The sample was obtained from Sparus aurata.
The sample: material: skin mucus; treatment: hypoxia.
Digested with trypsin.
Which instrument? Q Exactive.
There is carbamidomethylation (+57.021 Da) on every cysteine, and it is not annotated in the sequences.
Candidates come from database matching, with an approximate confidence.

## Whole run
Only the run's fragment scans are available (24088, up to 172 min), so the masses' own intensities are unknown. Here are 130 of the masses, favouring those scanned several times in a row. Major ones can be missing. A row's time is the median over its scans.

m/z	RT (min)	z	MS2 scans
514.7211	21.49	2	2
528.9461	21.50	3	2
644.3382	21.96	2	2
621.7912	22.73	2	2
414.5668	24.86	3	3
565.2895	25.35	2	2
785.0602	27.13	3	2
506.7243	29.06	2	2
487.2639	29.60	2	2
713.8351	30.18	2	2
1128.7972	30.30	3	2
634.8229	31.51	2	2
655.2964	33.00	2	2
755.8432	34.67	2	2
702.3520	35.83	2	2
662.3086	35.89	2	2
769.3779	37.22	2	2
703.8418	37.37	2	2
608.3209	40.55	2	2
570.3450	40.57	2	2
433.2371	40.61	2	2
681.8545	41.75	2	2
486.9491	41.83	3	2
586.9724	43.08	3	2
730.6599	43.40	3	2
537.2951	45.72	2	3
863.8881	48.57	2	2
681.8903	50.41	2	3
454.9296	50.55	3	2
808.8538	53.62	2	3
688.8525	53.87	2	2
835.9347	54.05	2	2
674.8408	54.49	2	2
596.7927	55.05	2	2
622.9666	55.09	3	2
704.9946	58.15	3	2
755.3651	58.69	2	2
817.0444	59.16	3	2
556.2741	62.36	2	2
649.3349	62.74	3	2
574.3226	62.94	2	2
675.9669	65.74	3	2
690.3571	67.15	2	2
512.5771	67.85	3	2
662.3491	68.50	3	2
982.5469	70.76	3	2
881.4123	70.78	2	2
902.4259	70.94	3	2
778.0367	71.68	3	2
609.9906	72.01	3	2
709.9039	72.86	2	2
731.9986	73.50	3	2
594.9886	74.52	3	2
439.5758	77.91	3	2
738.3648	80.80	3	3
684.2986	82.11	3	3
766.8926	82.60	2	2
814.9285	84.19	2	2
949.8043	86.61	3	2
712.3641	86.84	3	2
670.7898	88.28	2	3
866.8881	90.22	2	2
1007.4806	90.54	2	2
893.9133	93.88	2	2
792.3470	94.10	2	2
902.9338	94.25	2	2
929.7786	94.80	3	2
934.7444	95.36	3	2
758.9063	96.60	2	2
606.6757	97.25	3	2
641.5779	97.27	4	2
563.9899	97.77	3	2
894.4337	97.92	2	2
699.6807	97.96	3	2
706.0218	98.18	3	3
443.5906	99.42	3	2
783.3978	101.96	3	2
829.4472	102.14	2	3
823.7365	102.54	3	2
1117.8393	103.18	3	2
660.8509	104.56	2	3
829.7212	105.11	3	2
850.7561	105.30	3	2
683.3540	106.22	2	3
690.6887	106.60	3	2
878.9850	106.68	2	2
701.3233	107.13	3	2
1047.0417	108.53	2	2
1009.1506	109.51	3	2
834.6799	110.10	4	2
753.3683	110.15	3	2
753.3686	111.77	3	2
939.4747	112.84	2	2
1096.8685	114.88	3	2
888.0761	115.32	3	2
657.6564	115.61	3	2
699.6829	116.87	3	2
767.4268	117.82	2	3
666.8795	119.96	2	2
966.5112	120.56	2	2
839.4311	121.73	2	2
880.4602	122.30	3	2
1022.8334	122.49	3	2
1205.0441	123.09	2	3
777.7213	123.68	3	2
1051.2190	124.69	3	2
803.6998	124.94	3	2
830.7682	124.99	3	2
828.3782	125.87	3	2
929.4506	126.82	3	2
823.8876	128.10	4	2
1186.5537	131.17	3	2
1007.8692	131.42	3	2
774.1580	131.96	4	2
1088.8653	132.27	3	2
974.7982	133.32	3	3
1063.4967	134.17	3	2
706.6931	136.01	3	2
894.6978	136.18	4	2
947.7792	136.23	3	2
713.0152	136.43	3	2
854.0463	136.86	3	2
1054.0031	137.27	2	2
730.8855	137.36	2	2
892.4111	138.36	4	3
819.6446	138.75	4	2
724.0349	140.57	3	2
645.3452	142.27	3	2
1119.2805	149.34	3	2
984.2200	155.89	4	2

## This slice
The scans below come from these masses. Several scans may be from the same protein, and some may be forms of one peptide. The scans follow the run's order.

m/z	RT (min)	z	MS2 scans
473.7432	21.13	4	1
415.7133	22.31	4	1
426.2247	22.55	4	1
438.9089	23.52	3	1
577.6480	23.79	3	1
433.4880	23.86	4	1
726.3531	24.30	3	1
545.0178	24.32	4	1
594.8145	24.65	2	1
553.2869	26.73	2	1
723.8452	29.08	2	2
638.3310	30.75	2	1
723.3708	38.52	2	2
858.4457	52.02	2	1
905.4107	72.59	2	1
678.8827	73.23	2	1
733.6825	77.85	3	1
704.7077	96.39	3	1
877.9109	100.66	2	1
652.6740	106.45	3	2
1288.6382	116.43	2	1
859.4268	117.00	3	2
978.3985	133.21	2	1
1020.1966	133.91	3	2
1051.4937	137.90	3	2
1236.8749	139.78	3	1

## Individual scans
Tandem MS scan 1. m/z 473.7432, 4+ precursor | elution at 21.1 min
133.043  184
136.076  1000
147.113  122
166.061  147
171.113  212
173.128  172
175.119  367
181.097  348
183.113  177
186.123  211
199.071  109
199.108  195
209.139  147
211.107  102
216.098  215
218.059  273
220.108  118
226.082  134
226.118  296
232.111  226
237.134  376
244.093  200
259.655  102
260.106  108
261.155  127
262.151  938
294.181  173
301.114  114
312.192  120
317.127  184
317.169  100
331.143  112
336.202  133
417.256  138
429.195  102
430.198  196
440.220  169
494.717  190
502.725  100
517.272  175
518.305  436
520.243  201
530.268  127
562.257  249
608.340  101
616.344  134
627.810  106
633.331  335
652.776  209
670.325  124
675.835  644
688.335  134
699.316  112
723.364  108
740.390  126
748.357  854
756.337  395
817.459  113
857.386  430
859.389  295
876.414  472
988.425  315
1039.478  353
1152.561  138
Labelled peaks: 136.08: Imm-Y; 748.36: y6; 675.84: y11^2+; 876.41: y7; 518.31: y4; 175.12: y1; 1039.48: y8; 633.33: y5; 859.39: y7-NH3; 520.24: y8^2+; 430.20: y7-NH3^2+; 294.18: int. PTL-H2O; 1152.56: y9; 417.26: y3; 740.39: b7; 312.19: int. PTL; 301.11: int. NEG; 723.36: b7-NH3; 259.66: y4^2+; 211.11: b2-NH3; 317.17: y5^2+
Possible sequences:
1. INEGKPTLYQDDTNKR	near certain
From: Periplakin (PPL, A0A671V0I1)

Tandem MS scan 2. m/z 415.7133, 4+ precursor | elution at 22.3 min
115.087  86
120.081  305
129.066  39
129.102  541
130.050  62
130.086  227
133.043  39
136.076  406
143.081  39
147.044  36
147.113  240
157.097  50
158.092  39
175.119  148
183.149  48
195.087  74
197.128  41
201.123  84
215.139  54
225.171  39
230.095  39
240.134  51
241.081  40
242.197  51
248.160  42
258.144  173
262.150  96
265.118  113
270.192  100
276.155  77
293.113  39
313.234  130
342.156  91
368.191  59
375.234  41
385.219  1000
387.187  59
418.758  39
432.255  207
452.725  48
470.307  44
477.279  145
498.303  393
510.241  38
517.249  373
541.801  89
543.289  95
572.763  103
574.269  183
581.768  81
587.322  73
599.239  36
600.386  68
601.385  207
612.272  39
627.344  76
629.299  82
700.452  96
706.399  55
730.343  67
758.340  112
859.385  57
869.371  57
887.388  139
Labelled peaks: 385.22: b3; 129.10: y1-H2O; 498.30: b4; 517.25: y9^2+; 147.11: y1; 130.09: y1-NH3; 258.14: y2-H2O; 572.76: y10-H2O^2+; 270.19: b2; 581.77: y10^2+; 276.16: y2; 627.34: b5; 387.19: y3-H2O; 368.19: b3-NH3; 242.20: a2; 470.31: a4
Possible sequences:
1. RLDLEGERSAQEEK	very likely
From: Periplakin (PPL, A0A671V0I1)
Probable second peptide in the scan: FGHPCSQGISR, charge 3, m/z 415.86; its peaks: 175.12: y1; 262.15: y2; 342.16: b3; 375.23: y3; 432.26: y4; 599.24: b5

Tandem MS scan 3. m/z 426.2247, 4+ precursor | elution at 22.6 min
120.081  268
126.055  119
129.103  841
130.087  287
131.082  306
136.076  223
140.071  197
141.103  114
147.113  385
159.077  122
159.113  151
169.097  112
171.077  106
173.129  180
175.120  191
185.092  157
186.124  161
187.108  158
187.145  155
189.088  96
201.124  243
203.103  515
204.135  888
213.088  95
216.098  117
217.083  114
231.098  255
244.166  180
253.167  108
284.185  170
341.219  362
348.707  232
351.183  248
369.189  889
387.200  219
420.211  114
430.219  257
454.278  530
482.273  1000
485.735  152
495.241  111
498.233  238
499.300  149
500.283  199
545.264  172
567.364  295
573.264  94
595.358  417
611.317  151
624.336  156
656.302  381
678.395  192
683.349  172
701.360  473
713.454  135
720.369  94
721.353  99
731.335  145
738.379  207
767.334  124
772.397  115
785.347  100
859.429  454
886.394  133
Labelled peaks: 482.27: b4-H2O; 369.19: b3-H2O; 204.14: y2; 129.10: y1-H2O; 203.10: a2; 701.36: y6; 859.43: y8; 595.36: b5-H2O; 147.11: y1; 131.08: int. SA-CO; 130.09: y1-NH3; 430.22: y8^2+; 231.10: b2; 351.18: y6^2+; 498.23: int. PRED; 348.71: b6-H2O^2+; 387.20: b3; 500.28: b4; 683.35: y6-H2O; 545.26: y10^2+; 186.12: y2-H2O; 187.11: y2-NH3; 485.74: y9-H2O^2+; 159.08: int. SA; 772.40: y7; 217.08: int. ES; 141.10: int. AP-CO; 169.10: int. AP; 189.09: int. ES-CO; 213.09: b2-H2O
Possible sequences:
1. ETRLITESAPREDGK	near certain
From: Periplakin (PPL, A0A671V0I1)

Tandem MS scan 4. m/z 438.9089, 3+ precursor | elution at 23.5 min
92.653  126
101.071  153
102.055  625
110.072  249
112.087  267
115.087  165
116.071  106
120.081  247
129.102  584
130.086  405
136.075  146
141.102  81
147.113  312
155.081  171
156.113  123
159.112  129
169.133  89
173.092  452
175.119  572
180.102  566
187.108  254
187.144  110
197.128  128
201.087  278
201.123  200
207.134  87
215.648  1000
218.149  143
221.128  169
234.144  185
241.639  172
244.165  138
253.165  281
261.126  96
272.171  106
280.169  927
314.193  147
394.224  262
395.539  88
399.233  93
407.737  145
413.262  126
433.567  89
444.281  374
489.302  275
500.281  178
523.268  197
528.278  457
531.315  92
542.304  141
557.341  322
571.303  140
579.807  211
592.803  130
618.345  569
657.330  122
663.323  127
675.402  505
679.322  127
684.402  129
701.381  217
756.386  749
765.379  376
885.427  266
Labelled peaks: 215.65: y3^2+; 280.17: y4^2+; 756.39: b6; 102.06: Imm-E; 175.12: y1; 528.28: b4; 253.17: b2-NH3; 112.09: Imm-R-NH3; 885.43: b7; 394.22: y6^2+; 523.27: y8^2+; 500.28: a4; 314.19: y2-NH3; 542.30: y4-NH3; 592.80: y9-NH3^2+; 413.26: y3-NH3; 657.33: y5-NH3; 399.23: b3; 207.13: y3-NH3^2+
Possible sequences:
1. LREELDEVRR	near certain
From: Periplakin (PPL, A0A671V0I1)

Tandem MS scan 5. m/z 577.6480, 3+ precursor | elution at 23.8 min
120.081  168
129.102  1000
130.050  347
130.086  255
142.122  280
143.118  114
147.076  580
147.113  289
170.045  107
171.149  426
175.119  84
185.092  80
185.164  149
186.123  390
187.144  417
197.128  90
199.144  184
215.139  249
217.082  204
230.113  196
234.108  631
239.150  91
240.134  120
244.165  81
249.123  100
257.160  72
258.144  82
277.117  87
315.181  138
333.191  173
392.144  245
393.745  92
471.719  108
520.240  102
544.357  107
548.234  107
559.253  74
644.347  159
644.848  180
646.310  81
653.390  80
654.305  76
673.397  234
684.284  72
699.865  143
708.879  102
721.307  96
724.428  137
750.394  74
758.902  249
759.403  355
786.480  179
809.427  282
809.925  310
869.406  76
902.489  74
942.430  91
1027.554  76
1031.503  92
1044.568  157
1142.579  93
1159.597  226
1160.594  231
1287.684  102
Labelled peaks: 129.10: y1-H2O; 187.14: a2; 759.40: y12^2+ iso1; 809.93: y13^2+ iso1; 147.11: y1; 809.43: y13^2+; 130.09: y1-NH3; 758.90: y12^2+; 215.14: b2; 673.40: y5; 1160.59: y9 iso1; 1159.60: y9; 644.85: y10^2+ iso1; 786.48: y6; 644.35: y10^2+; 1044.57: y8; 699.87: y11-NH3^2+; 544.36: y4; 1287.68: y10; 393.75: y6^2+; 197.13: b2-H2O; 258.14: y2-NH3; 750.39: y12-NH3^2+; 257.16: y2-H2O
Possible sequences:
1. ITTQKDEEIERLQK	near certain
From: Periplakin (PPL, A0A671V0I1)

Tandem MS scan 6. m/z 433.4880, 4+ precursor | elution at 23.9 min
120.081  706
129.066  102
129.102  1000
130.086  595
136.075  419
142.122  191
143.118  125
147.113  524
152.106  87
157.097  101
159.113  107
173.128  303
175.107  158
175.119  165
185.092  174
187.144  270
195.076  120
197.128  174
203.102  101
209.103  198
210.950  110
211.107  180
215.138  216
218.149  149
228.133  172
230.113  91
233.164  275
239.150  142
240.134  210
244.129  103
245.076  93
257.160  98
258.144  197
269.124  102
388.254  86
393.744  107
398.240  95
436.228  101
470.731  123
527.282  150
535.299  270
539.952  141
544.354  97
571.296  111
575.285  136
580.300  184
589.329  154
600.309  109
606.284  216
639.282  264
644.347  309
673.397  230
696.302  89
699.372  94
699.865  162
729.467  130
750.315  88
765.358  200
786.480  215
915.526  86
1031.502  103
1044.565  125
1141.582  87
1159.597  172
Same neutral mass as scan 5, in a different charge state and at about the same time. Recurring here: scan 5's y1, y4, y5, y6, y6^2+, y8, y9 and y10^2+.
Labelled peaks: 129.10: y1-H2O; 130.09: y1-NH3; 147.11: y1; 644.35: y10^2+; 187.14: a2; 673.40: y5; 215.14: b2; 786.48: y6; 258.14: y2-NH3; 580.30: y9^2+; 197.13: b2-H2O; 1159.60: y9; 699.87: y11-NH3^2+; 539.95: y13^3+; 1044.57: y8; 571.30: y9-H2O^2+; 393.74: y6^2+; 257.16: y2-H2O; 544.35: y4; 699.37: y11-H2O^2+; 1141.58: y9-H2O; 388.25: y3; 915.53: y7
Possible sequences:
1. ITTQKDEEIERLQK	near certain
From: Periplakin (PPL, A0A671V0I1)

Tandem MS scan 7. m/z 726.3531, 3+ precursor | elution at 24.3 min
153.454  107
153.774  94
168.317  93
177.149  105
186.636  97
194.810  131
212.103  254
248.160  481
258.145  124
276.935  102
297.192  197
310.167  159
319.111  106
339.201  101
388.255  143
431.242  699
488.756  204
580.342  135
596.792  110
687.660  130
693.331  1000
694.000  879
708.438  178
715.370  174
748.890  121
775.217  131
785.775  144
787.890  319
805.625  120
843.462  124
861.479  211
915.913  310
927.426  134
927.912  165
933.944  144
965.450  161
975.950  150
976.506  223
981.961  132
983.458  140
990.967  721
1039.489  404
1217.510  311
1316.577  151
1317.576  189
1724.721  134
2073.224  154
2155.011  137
Labelled peaks: 693.33: y17^3+; 990.97: y16^2+; 431.24: y7^2+; 248.16: y2; 1039.49: y17^2+; 787.89: y13^2+; 976.51: y8; 861.48: y7; 488.76: y8^2+; 1317.58: b11 iso1; 965.45: b16^2+; 1316.58: b11; 933.94: y15^2+; 981.96: y16-H2O^2+; 843.46: y7-H2O; 596.79: y10^2+
Possible sequences:
1. VPNYEPRETDDTRQVETK	very likely
From: Periplakin (PPL, A0A671V0I1)

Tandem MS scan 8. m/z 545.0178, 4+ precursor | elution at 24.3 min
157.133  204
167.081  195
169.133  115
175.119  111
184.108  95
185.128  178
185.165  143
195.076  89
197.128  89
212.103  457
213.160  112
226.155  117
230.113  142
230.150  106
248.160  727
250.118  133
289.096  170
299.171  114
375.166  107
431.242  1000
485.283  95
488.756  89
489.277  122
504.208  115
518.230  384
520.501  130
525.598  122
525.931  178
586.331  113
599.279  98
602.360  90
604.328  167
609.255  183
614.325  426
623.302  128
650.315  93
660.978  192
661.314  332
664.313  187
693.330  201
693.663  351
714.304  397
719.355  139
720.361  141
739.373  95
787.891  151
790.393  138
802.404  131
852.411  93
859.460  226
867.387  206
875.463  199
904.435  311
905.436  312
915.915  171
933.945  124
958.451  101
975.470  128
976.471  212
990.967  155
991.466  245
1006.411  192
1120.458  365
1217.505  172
Same neutral mass as scan 7, at another charge and at about the same time. The peaks in common include scan 7's y2, y7^2+, y8^2+, y13^2+, y15^2+, y16^2+ and y17^3+.
Labelled peaks: 431.24: y7^2+; 248.16: y2; 714.30: int. PRETDD; 693.66: y17^3+ iso1; 661.31: y11^2+; 991.47: y16^2+ iso1; 693.33: y17^3+; 660.98: y16^3+; 525.93: y13^3+ iso1; 604.33: y5; 990.97: y16^2+; 787.89: y13^2+; 933.95: y15^2+; 525.60: y13^3+; 169.13: a2; 504.21: int. PNYE; 375.17: int. PNY; 230.15: y2-H2O; 599.28: int. PRETD; 485.28: int. TRQV; 852.41: y14^2+; 488.76: y8^2+; 197.13: b2
Possible sequences:
1. VPNYEPRETDDTRQVETK	near certain
From: Periplakin (PPL, A0A671V0I1)

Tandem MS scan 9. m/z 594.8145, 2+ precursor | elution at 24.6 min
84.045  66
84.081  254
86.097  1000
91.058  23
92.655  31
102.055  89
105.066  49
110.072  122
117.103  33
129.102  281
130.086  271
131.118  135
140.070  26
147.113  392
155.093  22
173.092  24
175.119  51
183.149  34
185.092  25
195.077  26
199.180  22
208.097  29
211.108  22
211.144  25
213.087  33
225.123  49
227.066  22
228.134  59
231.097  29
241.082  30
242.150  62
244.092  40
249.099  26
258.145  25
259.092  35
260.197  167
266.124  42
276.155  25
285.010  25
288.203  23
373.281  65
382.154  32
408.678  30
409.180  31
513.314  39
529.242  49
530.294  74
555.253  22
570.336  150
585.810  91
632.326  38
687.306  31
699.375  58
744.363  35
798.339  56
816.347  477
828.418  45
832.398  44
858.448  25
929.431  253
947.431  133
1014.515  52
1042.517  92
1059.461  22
Labelled peaks: 86.10: Imm-L/I; 816.35: b7; 147.11: y1; 129.10: y1-H2O; 130.09: y1-NH3; 84.08: Imm-K-NH3; 929.43: b8; 260.20: y2; 1042.52: b9; 585.81: prec-H2O^2+; 102.06: a1; 530.29: y9^2+; 84.05: Imm-E-H2O; 373.28: y3; 798.34: b7-H2O; 1014.52: a9; 244.09: int. QD; 409.18: b7^2+ iso1; 408.68: b7^2+; 173.09: a2; 555.25: b5-H2O
Possible sequences:
1. EARDTQDLLK	very likely
From: Periplakin (PPL, A0A671V0I1)

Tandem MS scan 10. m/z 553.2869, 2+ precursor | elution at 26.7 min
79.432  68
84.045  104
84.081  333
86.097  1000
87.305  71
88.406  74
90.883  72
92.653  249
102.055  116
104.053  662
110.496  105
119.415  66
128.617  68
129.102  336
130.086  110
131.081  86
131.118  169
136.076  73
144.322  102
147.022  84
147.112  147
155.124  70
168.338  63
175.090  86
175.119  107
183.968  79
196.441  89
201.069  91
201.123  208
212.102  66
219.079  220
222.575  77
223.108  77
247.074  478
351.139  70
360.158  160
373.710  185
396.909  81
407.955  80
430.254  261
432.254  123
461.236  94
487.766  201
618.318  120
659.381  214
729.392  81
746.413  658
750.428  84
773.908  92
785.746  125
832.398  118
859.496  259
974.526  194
Labelled peaks: 86.10: Imm-L/I; 104.05: Imm-M; 746.41: y6; 247.07: b2; 129.10: y1-H2O; 84.08: Imm-K-NH3; 430.25: y7^2+; 859.50: y7; 219.08: a2; 659.38: y5; 201.12: int. LS; 487.77: y8^2+; 974.53: y8; 373.71: y6^2+; 360.16: b3; 147.11: y1; 432.25: y3; 102.06: Imm-E; 130.09: y1-NH3; 84.05: Imm-E-H2O; 729.39: y6-NH3
Possible sequences:
1. MDLSQVREK	near certain
From: Periplakin (PPL, A0A671V0I1)

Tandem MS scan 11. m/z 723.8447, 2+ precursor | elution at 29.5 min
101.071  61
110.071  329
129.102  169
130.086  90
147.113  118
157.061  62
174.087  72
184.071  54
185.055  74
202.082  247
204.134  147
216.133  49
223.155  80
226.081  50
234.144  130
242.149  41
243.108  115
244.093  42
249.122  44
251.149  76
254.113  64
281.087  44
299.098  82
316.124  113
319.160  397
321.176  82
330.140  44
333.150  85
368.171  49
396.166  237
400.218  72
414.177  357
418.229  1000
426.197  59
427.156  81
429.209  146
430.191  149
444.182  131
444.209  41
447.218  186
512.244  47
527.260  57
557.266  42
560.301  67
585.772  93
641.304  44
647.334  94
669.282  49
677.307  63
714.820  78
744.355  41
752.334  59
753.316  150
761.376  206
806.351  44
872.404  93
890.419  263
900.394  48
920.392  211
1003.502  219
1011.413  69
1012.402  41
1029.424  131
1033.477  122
Labelled peaks: 319.16: y3; 890.42: y8; 202.08: b2; 1003.50: y9; 761.38: y7; 447.22: y4; 129.10: y1-H2O; 430.19: y4-NH3; 204.13: y2; 429.21: y4-H2O; 444.18: b4; 147.11: y1; 316.12: b3; 647.33: y6; 872.40: y8-H2O; 130.09: y1-NH3; 299.10: b3-NH3; 427.16: b4-NH3; 185.06: b2-NH3; 174.09: a2; 560.30: y5; 101.07: Imm-Q; 184.07: b2-H2O; 669.28: b6-NH3; 330.14: int. SNQ; 557.27: b5; 444.21: int. LENS; 744.36: y7-NH3
Possible sequences:
1. NSNQLENSIQN[Deamidated]GK	near certain
From: Periplakin (PPL, A0A671V0I1)

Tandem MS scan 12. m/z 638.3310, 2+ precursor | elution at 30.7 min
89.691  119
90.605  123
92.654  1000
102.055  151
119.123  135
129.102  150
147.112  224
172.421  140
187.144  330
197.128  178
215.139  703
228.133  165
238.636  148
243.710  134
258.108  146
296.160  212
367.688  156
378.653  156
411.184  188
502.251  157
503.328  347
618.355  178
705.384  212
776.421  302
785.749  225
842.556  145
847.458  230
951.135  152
Labelled peaks: 215.14: a2; 503.33: y4; 776.42: y7; 847.46: y8; 147.11: y1; 705.38: y6; 296.16: b3-H2O; 411.18: b4-H2O; 618.36: y5; 102.06: a1; 129.10: y1-H2O; 258.11: int. ADA
Possible sequences:
1. ELADAASDLRSK	near certain
From: Periplakin (PPL, A0A671V0I1)

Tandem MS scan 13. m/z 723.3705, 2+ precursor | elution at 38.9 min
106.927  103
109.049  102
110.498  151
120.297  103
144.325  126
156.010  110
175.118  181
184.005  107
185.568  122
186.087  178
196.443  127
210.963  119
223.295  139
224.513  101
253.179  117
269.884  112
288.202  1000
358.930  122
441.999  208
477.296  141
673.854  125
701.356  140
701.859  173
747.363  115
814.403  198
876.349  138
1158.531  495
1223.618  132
Labelled peaks: 288.20: y2; 1158.53: b11; 814.40: b7; 175.12: y1; 747.36: y7
Possible sequences:
1. TQRELADAASDLR	very likely
From: Periplakin (PPL, A0A671V0I1)

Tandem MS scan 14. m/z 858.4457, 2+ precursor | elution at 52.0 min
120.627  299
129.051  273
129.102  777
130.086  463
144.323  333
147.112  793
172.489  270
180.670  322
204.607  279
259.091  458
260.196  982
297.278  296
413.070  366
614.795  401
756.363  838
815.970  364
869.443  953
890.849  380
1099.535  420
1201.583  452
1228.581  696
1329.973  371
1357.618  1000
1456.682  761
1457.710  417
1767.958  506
Labelled peaks: 1357.62: b11; 260.20: y2; 869.44: b7; 756.36: b6; 147.11: y1; 129.10: y1-H2O; 1456.68: b12; 1228.58: b10; 130.09: y1-NH3; 259.09: int. EE; 1099.54: b9; 614.80: b10^2+
Possible sequences:
1. NREQEVITEEEVIK	near certain
From: Periplakin (PPL, A0A671V0I1)

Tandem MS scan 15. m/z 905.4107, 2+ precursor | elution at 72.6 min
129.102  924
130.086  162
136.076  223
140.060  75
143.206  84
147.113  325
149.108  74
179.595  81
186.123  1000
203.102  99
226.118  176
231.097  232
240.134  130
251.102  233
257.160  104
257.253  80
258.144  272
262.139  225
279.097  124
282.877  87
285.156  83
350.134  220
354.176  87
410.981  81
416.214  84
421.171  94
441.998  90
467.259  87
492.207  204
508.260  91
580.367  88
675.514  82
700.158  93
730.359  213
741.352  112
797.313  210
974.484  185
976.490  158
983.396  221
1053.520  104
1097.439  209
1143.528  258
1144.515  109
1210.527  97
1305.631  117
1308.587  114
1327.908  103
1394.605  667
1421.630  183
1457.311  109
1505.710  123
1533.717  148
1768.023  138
Labelled peaks: 129.10: y1-H2O; 1394.61: y12; 147.11: y1; 231.10: b2; 262.14: y2; 983.40: y8; 797.31: y7; 1097.44: y9; 130.09: y1-NH3; 203.10: a2; 1210.53: y10; 416.21: b4
Possible sequences:
1. TEGKPSINWGTMMDDK	near certain
From: Periplakin (PPL, A0A671V0I1)

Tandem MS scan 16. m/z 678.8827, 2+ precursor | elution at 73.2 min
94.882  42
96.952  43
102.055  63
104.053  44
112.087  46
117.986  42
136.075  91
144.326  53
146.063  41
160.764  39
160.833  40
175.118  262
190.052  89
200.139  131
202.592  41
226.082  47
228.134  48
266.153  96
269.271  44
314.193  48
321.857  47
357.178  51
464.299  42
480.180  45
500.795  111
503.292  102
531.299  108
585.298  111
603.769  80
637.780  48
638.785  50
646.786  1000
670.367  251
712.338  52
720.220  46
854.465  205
Labelled peaks: 175.12: y1; 670.37: prec-NH3^2+; 854.47: b7; 200.14: a2; 500.80: y8^2+; 503.29: y4; 102.06: Imm-E; 357.18: b3; 228.13: b2; 112.09: Imm-R-NH3
Possible sequences:
1. NLELRLDSLQR	very likely
From: Periplakin (PPL, A0A671V0I1)

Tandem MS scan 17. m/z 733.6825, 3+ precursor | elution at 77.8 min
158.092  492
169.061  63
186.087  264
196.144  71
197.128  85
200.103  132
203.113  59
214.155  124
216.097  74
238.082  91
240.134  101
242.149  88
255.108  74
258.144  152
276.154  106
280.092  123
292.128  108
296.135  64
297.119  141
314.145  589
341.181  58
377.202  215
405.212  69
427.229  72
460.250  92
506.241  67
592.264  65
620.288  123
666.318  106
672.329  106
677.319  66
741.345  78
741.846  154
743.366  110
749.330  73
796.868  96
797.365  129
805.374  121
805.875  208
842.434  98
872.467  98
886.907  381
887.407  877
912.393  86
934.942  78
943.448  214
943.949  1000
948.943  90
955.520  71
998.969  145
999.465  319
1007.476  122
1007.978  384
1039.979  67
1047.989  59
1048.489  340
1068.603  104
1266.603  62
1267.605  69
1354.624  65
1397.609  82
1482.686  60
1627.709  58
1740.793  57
Labelled peaks: 314.15: b3; 158.09: a2; 886.91: y14^2+; 999.47: y16-NH3^2+ iso1; 186.09: b2; 377.20: y3; 943.45: y15^2+; 805.88: y13^2+ iso1; 258.14: y2-H2O; 998.97: y16-NH3^2+; 297.12: b3-NH3; 797.37: y13-NH3^2+ iso1; 620.29: y5; 1007.48: y16^2+; 805.37: y13^2+; 276.15: y2; 796.87: y13-NH3^2+; 912.39: y7; 741.35: y12^2+; 934.94: y15-NH3^2+; 749.33: y6; 427.23: b4; 405.21: int. QLY; 506.24: y4; 677.32: y11^2+; 592.26: y9^2+; 296.14: b3-H2O; 169.06: b2-NH3
Possible sequences:
1. NAQLYQQAVRDYENETEK	near certain
From: Periplakin (PPL, A0A671V0I1)

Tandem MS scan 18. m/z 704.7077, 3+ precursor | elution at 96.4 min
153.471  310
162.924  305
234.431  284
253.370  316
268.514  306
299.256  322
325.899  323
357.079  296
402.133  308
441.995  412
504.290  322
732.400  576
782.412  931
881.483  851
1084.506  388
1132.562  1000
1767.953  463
Labelled peaks: 1132.56: b10; 782.41: y6; 881.48: y7; 732.40: b6; 504.29: b4
Possible sequences:
1. FRSILDLDDGVVSQTYKR	very likely
From: Periplakin (PPL, A0A671V0I1)

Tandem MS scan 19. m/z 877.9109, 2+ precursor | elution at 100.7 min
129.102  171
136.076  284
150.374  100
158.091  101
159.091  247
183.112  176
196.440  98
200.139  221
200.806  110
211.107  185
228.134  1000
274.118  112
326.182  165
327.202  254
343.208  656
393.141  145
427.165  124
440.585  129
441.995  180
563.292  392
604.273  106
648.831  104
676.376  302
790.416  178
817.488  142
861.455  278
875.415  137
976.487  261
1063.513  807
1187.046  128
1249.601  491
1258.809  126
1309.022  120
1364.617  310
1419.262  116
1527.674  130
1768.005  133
Labelled peaks: 228.13: b2; 1063.51: y10; 343.21: y3; 1249.60: y11; 563.29: y5; 1364.62: y12; 676.38: y6; 136.08: Imm-Y; 861.46: y8; 976.49: y9; 159.09: Imm-W; 200.14: a2; 211.11: b2-NH3; 790.42: y7; 326.18: y3-NH3; 393.14: int. NYD; 1527.67: y13; 274.12: int. WS; 158.09: y1-NH3
Possible sequences:
1. LNYDWSDANLGYPAR	near certain
From: Periplakin (PPL, A0A671V0I1)

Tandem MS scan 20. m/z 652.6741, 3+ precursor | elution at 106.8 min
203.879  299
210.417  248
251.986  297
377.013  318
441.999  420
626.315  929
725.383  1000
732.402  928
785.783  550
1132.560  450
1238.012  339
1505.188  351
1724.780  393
Against scan 18, this peptide measures about 156.10 Da lighter. The peaks in common include that scan's b6 and b10. Shifted by that mass: that scan's y6 to 626.32 (y5 here), y7 to 725.38 (y6 here).
Labelled peaks: 725.38: y6; 626.32: y5; 732.40: b6; 1132.56: b10
Possible sequences:
1. FRSILDLDDGVVSQTYK	very likely
From: Periplakin (PPL, A0A671V0I1)

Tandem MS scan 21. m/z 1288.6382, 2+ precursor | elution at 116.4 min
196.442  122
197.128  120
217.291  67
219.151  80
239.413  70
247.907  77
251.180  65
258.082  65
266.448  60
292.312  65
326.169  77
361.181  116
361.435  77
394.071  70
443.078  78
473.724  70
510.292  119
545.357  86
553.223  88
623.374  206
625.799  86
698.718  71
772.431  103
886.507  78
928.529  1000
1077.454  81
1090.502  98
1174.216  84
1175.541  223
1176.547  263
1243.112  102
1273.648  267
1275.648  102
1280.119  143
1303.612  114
Labelled peaks: 928.53: y8; 1273.65: y11; 1175.54: y20^2+; 623.37: b6; 1280.12: prec-NH3^2+; 197.13: int. PV; 510.29: int. PVEAL; 361.18: y3; 1303.61: b11; 326.17: int. PVE
Possible sequences:
1. LLPVEALCEYDTEDGQILRGER	toss-up
From: Periplakin (PPL, A0A671V0I1), if the peptide is right

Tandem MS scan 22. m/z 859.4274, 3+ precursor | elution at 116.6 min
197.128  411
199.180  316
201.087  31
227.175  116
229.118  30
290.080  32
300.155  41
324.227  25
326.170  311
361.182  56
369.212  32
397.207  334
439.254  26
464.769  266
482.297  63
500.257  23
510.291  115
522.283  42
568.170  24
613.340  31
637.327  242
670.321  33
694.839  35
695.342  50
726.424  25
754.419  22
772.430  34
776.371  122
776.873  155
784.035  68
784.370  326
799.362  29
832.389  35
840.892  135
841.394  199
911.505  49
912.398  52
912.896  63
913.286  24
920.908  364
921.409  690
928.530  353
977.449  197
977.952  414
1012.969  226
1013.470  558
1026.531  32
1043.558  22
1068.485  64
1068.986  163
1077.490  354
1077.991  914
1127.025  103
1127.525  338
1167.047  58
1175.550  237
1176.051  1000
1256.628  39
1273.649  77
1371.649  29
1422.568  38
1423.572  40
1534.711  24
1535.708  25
Labelled peaks: 921.41: y15^2+ iso1; 977.95: y16^2+ iso1; 920.91: y15^2+; 1077.49: y18^2+; 928.53: y8; 397.21: int. PVEA; 199.18: a2; 326.17: int. PVE; 464.77: y8^2+; 637.33: y11^2+; 1175.55: y20^2+; 1012.97: y17^2+; 841.39: y14^2+ iso1; 977.45: y16^2+; 1068.99: y18-NH3^2+; 776.87: y13^2+ iso1; 840.89: y14^2+; 776.37: y13^2+; 227.18: b2; 510.29: int. PVEAL; 1127.03: y19^2+; 1273.65: y11; 784.04: y20^3+; 1068.49: y18-H2O^2+; 912.90: y15-NH3^2+ iso1; 1167.05: y20-NH3^2+; 361.18: y3; 912.40: y15-NH3^2+; 695.34: y12^2+ iso1; 911.51: y8-NH3; 522.28: y9^2+; 300.16: int. VEA; 1256.63: y11-NH3; 694.84: y12^2+; 670.32: int. PVEALC; 1026.53: y9-NH3; 613.34: y5-NH3; 1371.65: y12-NH3; 439.25: int. LPVE; 726.42: y6-NH3; 324.23: b3; 1535.71: y13-NH3 iso1; 1534.71: y13-NH3; 568.17: int. CEYD; 500.26: y4-NH3; 1043.56: y9
Possible sequences:
1. LLPVEALCEYDTEDGQILRGER	near certain
From: Periplakin (PPL, A0A671V0I1)

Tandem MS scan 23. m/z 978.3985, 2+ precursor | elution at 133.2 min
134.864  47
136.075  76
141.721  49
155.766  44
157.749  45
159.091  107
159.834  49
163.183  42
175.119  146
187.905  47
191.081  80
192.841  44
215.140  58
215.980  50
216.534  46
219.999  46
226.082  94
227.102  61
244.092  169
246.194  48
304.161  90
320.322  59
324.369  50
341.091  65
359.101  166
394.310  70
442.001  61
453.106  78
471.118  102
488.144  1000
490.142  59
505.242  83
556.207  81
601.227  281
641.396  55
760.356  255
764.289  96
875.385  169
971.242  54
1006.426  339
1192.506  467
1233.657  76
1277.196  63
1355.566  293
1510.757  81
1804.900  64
Labelled peaks: 488.14: b4; 1192.51: y9; 1006.43: y8; 1355.57: y10; 601.23: b5; 760.36: y6; 244.09: int. DQ; 875.39: y7; 359.10: b3; 175.12: y1; 159.09: Imm-W; 471.12: b4-NH3; 764.29: b6; 304.16: y2; 136.08: Imm-Y; 341.09: b3-H2O
Possible sequences:
1. CTN[Ammonia-loss]ELYWMDQQAEER	likely
From: Periplakin (PPL, A0A671V0I1), if the peptide is right

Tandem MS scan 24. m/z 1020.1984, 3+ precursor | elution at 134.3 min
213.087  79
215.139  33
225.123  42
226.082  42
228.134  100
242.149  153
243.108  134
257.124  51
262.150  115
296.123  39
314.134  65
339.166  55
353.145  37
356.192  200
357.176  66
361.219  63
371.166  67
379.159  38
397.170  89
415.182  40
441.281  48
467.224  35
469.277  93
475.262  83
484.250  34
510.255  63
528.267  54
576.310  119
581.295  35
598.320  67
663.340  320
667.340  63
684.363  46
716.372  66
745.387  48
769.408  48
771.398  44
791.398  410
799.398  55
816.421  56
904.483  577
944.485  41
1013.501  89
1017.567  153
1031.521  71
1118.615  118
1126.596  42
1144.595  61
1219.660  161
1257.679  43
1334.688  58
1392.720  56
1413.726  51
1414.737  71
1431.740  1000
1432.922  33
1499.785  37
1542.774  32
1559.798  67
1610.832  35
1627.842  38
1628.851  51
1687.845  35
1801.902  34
Labelled peaks: 1431.74: y13; 904.48: y8; 791.40: y7; 663.34: y6; 356.19: b3; 1219.66: y11; 242.15: b2; 1017.57: y9; 243.11: int. QN; 576.31: y5; 1118.62: y10; 262.15: y2; 228.13: int. NL; 469.28: b4; 1013.50: b9-H2O; 475.26: y4; 213.09: int. PD; 1414.74: y13-H2O iso1; 1031.52: b9; 1559.80: y14; 598.32: b5; 371.17: int. NQQ; 716.37: y13^2+; 357.18: int. NLE; 314.13: int. PDT; 361.22: y3; 1144.60: b10; 1334.69: y12; 816.42: b7; 339.17: b3-NH3; 799.40: b7-NH3; 528.27: int. PDTTI; 257.12: int. QQ; 1628.85: b14 iso1; 1413.73: y13-H2O; 441.28: a4; 745.39: b6; 771.40: y14-H2O^2+; 1257.68: b11; 225.12: b2-NH3; 1126.60: b10-H2O; 944.49: b8; 415.18: int. PDTT; 296.12: int. PDT-H2O; 1627.84: b14; 1499.79: b13; 1687.85: y15; 581.30: b5-NH3; 484.25: int. LNQQ; 1801.90: y16; 215.14: int. TI; 1542.77: y14-NH3
Possible sequences:
1. LQNLEFAQSLLNQQPDTTIIQSTNVRS	near certain
From: Periplakin (PPL, A0A671V0I1)

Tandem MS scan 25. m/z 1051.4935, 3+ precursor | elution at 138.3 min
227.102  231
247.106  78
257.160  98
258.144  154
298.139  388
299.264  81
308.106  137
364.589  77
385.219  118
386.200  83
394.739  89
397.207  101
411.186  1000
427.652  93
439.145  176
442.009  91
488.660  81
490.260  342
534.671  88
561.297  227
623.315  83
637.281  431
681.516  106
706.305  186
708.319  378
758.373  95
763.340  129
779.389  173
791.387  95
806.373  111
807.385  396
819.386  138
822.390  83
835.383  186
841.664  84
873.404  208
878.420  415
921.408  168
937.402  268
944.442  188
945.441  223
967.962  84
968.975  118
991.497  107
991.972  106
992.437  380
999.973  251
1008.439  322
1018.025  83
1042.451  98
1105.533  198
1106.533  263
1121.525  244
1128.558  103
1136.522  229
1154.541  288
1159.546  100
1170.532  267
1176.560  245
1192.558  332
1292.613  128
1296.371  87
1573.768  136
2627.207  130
Labelled peaks: 411.19: int. PPTD; 637.28: int. PPTDPE; 298.14: int. PEA; 490.26: y4; 1192.56: y11; 1008.44: y9; 1154.54: b10; 937.40: y8; 999.97: y19^2+; 1121.53: y10; 1136.52: b10-H2O; 561.30: y5; 945.44: y9-CH4SO iso1; 873.40: y8-CH4SO; 944.44: y9-CH4SO; 706.31: int. PAVCFM; 439.15: int. CFM; 258.14: y2-NH3; 763.34: b7; 385.22: y3-H2O; 1128.56: y11-CH4SO; 397.21: int. PEAV; 257.16: y2-H2O; 758.37: y7-CH4SO; 386.20: y3-NH3; 247.11: b2-H2O
Possible sequences:
1. YTAPAVCFMIPPTDPEAVAIADNM[Oxidation]ASQQK	likely
2. YTAPAVCFM[Oxidation]IPPTDPEAVAIADNMASQQK	long shot
From: Periplakin (PPL, A0A671V0I1)

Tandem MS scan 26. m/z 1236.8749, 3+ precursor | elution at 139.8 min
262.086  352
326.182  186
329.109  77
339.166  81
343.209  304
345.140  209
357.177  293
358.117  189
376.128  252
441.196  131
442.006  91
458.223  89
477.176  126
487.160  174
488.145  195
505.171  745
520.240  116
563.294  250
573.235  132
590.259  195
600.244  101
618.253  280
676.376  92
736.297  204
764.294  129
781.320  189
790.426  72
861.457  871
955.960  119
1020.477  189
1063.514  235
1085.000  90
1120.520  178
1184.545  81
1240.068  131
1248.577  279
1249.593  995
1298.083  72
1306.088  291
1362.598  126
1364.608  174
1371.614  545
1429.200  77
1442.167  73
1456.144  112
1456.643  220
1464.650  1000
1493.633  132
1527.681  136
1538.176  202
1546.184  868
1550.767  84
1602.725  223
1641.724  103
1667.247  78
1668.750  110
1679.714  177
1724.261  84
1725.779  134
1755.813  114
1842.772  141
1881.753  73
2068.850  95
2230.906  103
Compared with scan 19, this peptide measures about 1953.80 Da heavier. Recurring here: scan 19's y5, y6, y7, y8, y10, y11, y12 and y13.
Labelled peaks: 1464.65: y24^2+; 1249.59: y11; 861.46: y8; 1546.18: y25^2+; 505.17: b4; 1371.61: y23^2+; 262.09: b2; 343.21: y3; 357.18: int. NEL; 1306.09: y22^2+; 618.25: b5; 1248.58: y21^2+; 376.13: b3; 563.29: y5; 1063.51: y10; 1602.73: y26^2+; 1456.64: y24-NH3^2+ iso1; 345.14: int. TNE; 488.15: b4-NH3; 590.26: a5; 781.32: b6; 1020.48: y17^2+; 358.12: b3-H2O; 326.18: y3-NH3; 1120.52: y19^2+; 487.16: b4-H2O; 1364.61: y12; 1527.68: y13; 1240.07: y21-NH3^2+; 764.29: b6-NH3; 477.18: a4; 1362.60: y23-H2O^2+; 955.96: y16^2+; 520.24: int. NELY; 1456.14: y24-NH3^2+; 1641.72: y14; 600.24: b5-H2O; 676.38: y6; 1085.00: y18^2+; 458.22: int. TNEL; 1724.26: y28^2+; 1184.55: y20^2+; 339.17: int. NEL-H2O; 1667.25: y27^2+; 790.43: y7
Possible sequences:
1. CTNELYWMDQQAEERLNYDWSDANLGYPAR	near certain
From: Periplakin (PPL, A0A671V0I1)

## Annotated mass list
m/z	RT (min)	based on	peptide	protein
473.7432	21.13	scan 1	INEGKPTLYQDDTNKR	PPL
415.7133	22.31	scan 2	RLDLEGERSAQEEK	PPL
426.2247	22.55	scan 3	ETRLITESAPREDGK	PPL
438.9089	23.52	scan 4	LREELDEVRR	PPL
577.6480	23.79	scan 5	ITTQKDEEIERLQK	PPL
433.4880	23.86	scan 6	ITTQKDEEIERLQK	PPL
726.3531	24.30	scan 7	VPNYEPRETDDTRQVETK	PPL
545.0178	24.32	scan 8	VPNYEPRETDDTRQVETK	PPL
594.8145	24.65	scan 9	EARDTQDLLK	PPL
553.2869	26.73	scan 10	MDLSQVREK	PPL
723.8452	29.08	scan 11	NSNQLENSIQN[Deamidated]GK	PPL
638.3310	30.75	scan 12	ELADAASDLRSK	PPL
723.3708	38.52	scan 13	TQRELADAASDLR	PPL
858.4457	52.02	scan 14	NREQEVITEEEVIK	PPL
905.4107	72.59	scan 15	TEGKPSINWGTMMDDK	PPL
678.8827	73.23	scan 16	NLELRLDSLQR	PPL
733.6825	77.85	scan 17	NAQLYQQAVRDYENETEK	PPL
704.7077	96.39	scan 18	FRSILDLDDGVVSQTYKR	PPL
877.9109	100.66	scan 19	LNYDWSDANLGYPAR	PPL
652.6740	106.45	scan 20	FRSILDLDDGVVSQTYK	PPL
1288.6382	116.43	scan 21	LLPVEALCEYDTEDGQILRGER (uncertain)	PPL, if the peptide is right
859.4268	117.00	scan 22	LLPVEALCEYDTEDGQILRGER	PPL
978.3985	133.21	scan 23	CTN[Ammonia-loss]ELYWMDQQAEER (uncertain)	PPL, if the peptide is right
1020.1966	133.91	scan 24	LQNLEFAQSLLNQQPDTTIIQSTNVRS	PPL
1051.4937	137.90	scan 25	YTAPAVCFMIPPTDPEAVAIADNM[Oxidation]ASQQK (site uncertain)	PPL
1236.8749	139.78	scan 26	CTNELYWMDQQAEERLNYDWSDANLGYPAR	PPL

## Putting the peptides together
- Scans 1, 2, 3, 4, 5, 6, 7, 8, 9, 10, 11, 12, 13, 14, 15, 16, 17, 18, 19, 20, 22, 24, 25 and 26: 22 peptides of Periplakin (PPL, A0A671V0I1). These scans cover residues 55-70, 126-141, 218-247, 324-333, 397-418, 439-467, 613-625, 651-665, 749-766, 790-825, 857-883, 1014-1023, 1047-1060, 1323-1336, 1342-1350, 1594-1619 and 1627-1640 of its 1758 residues. Scans 21 and 23 may belong here too.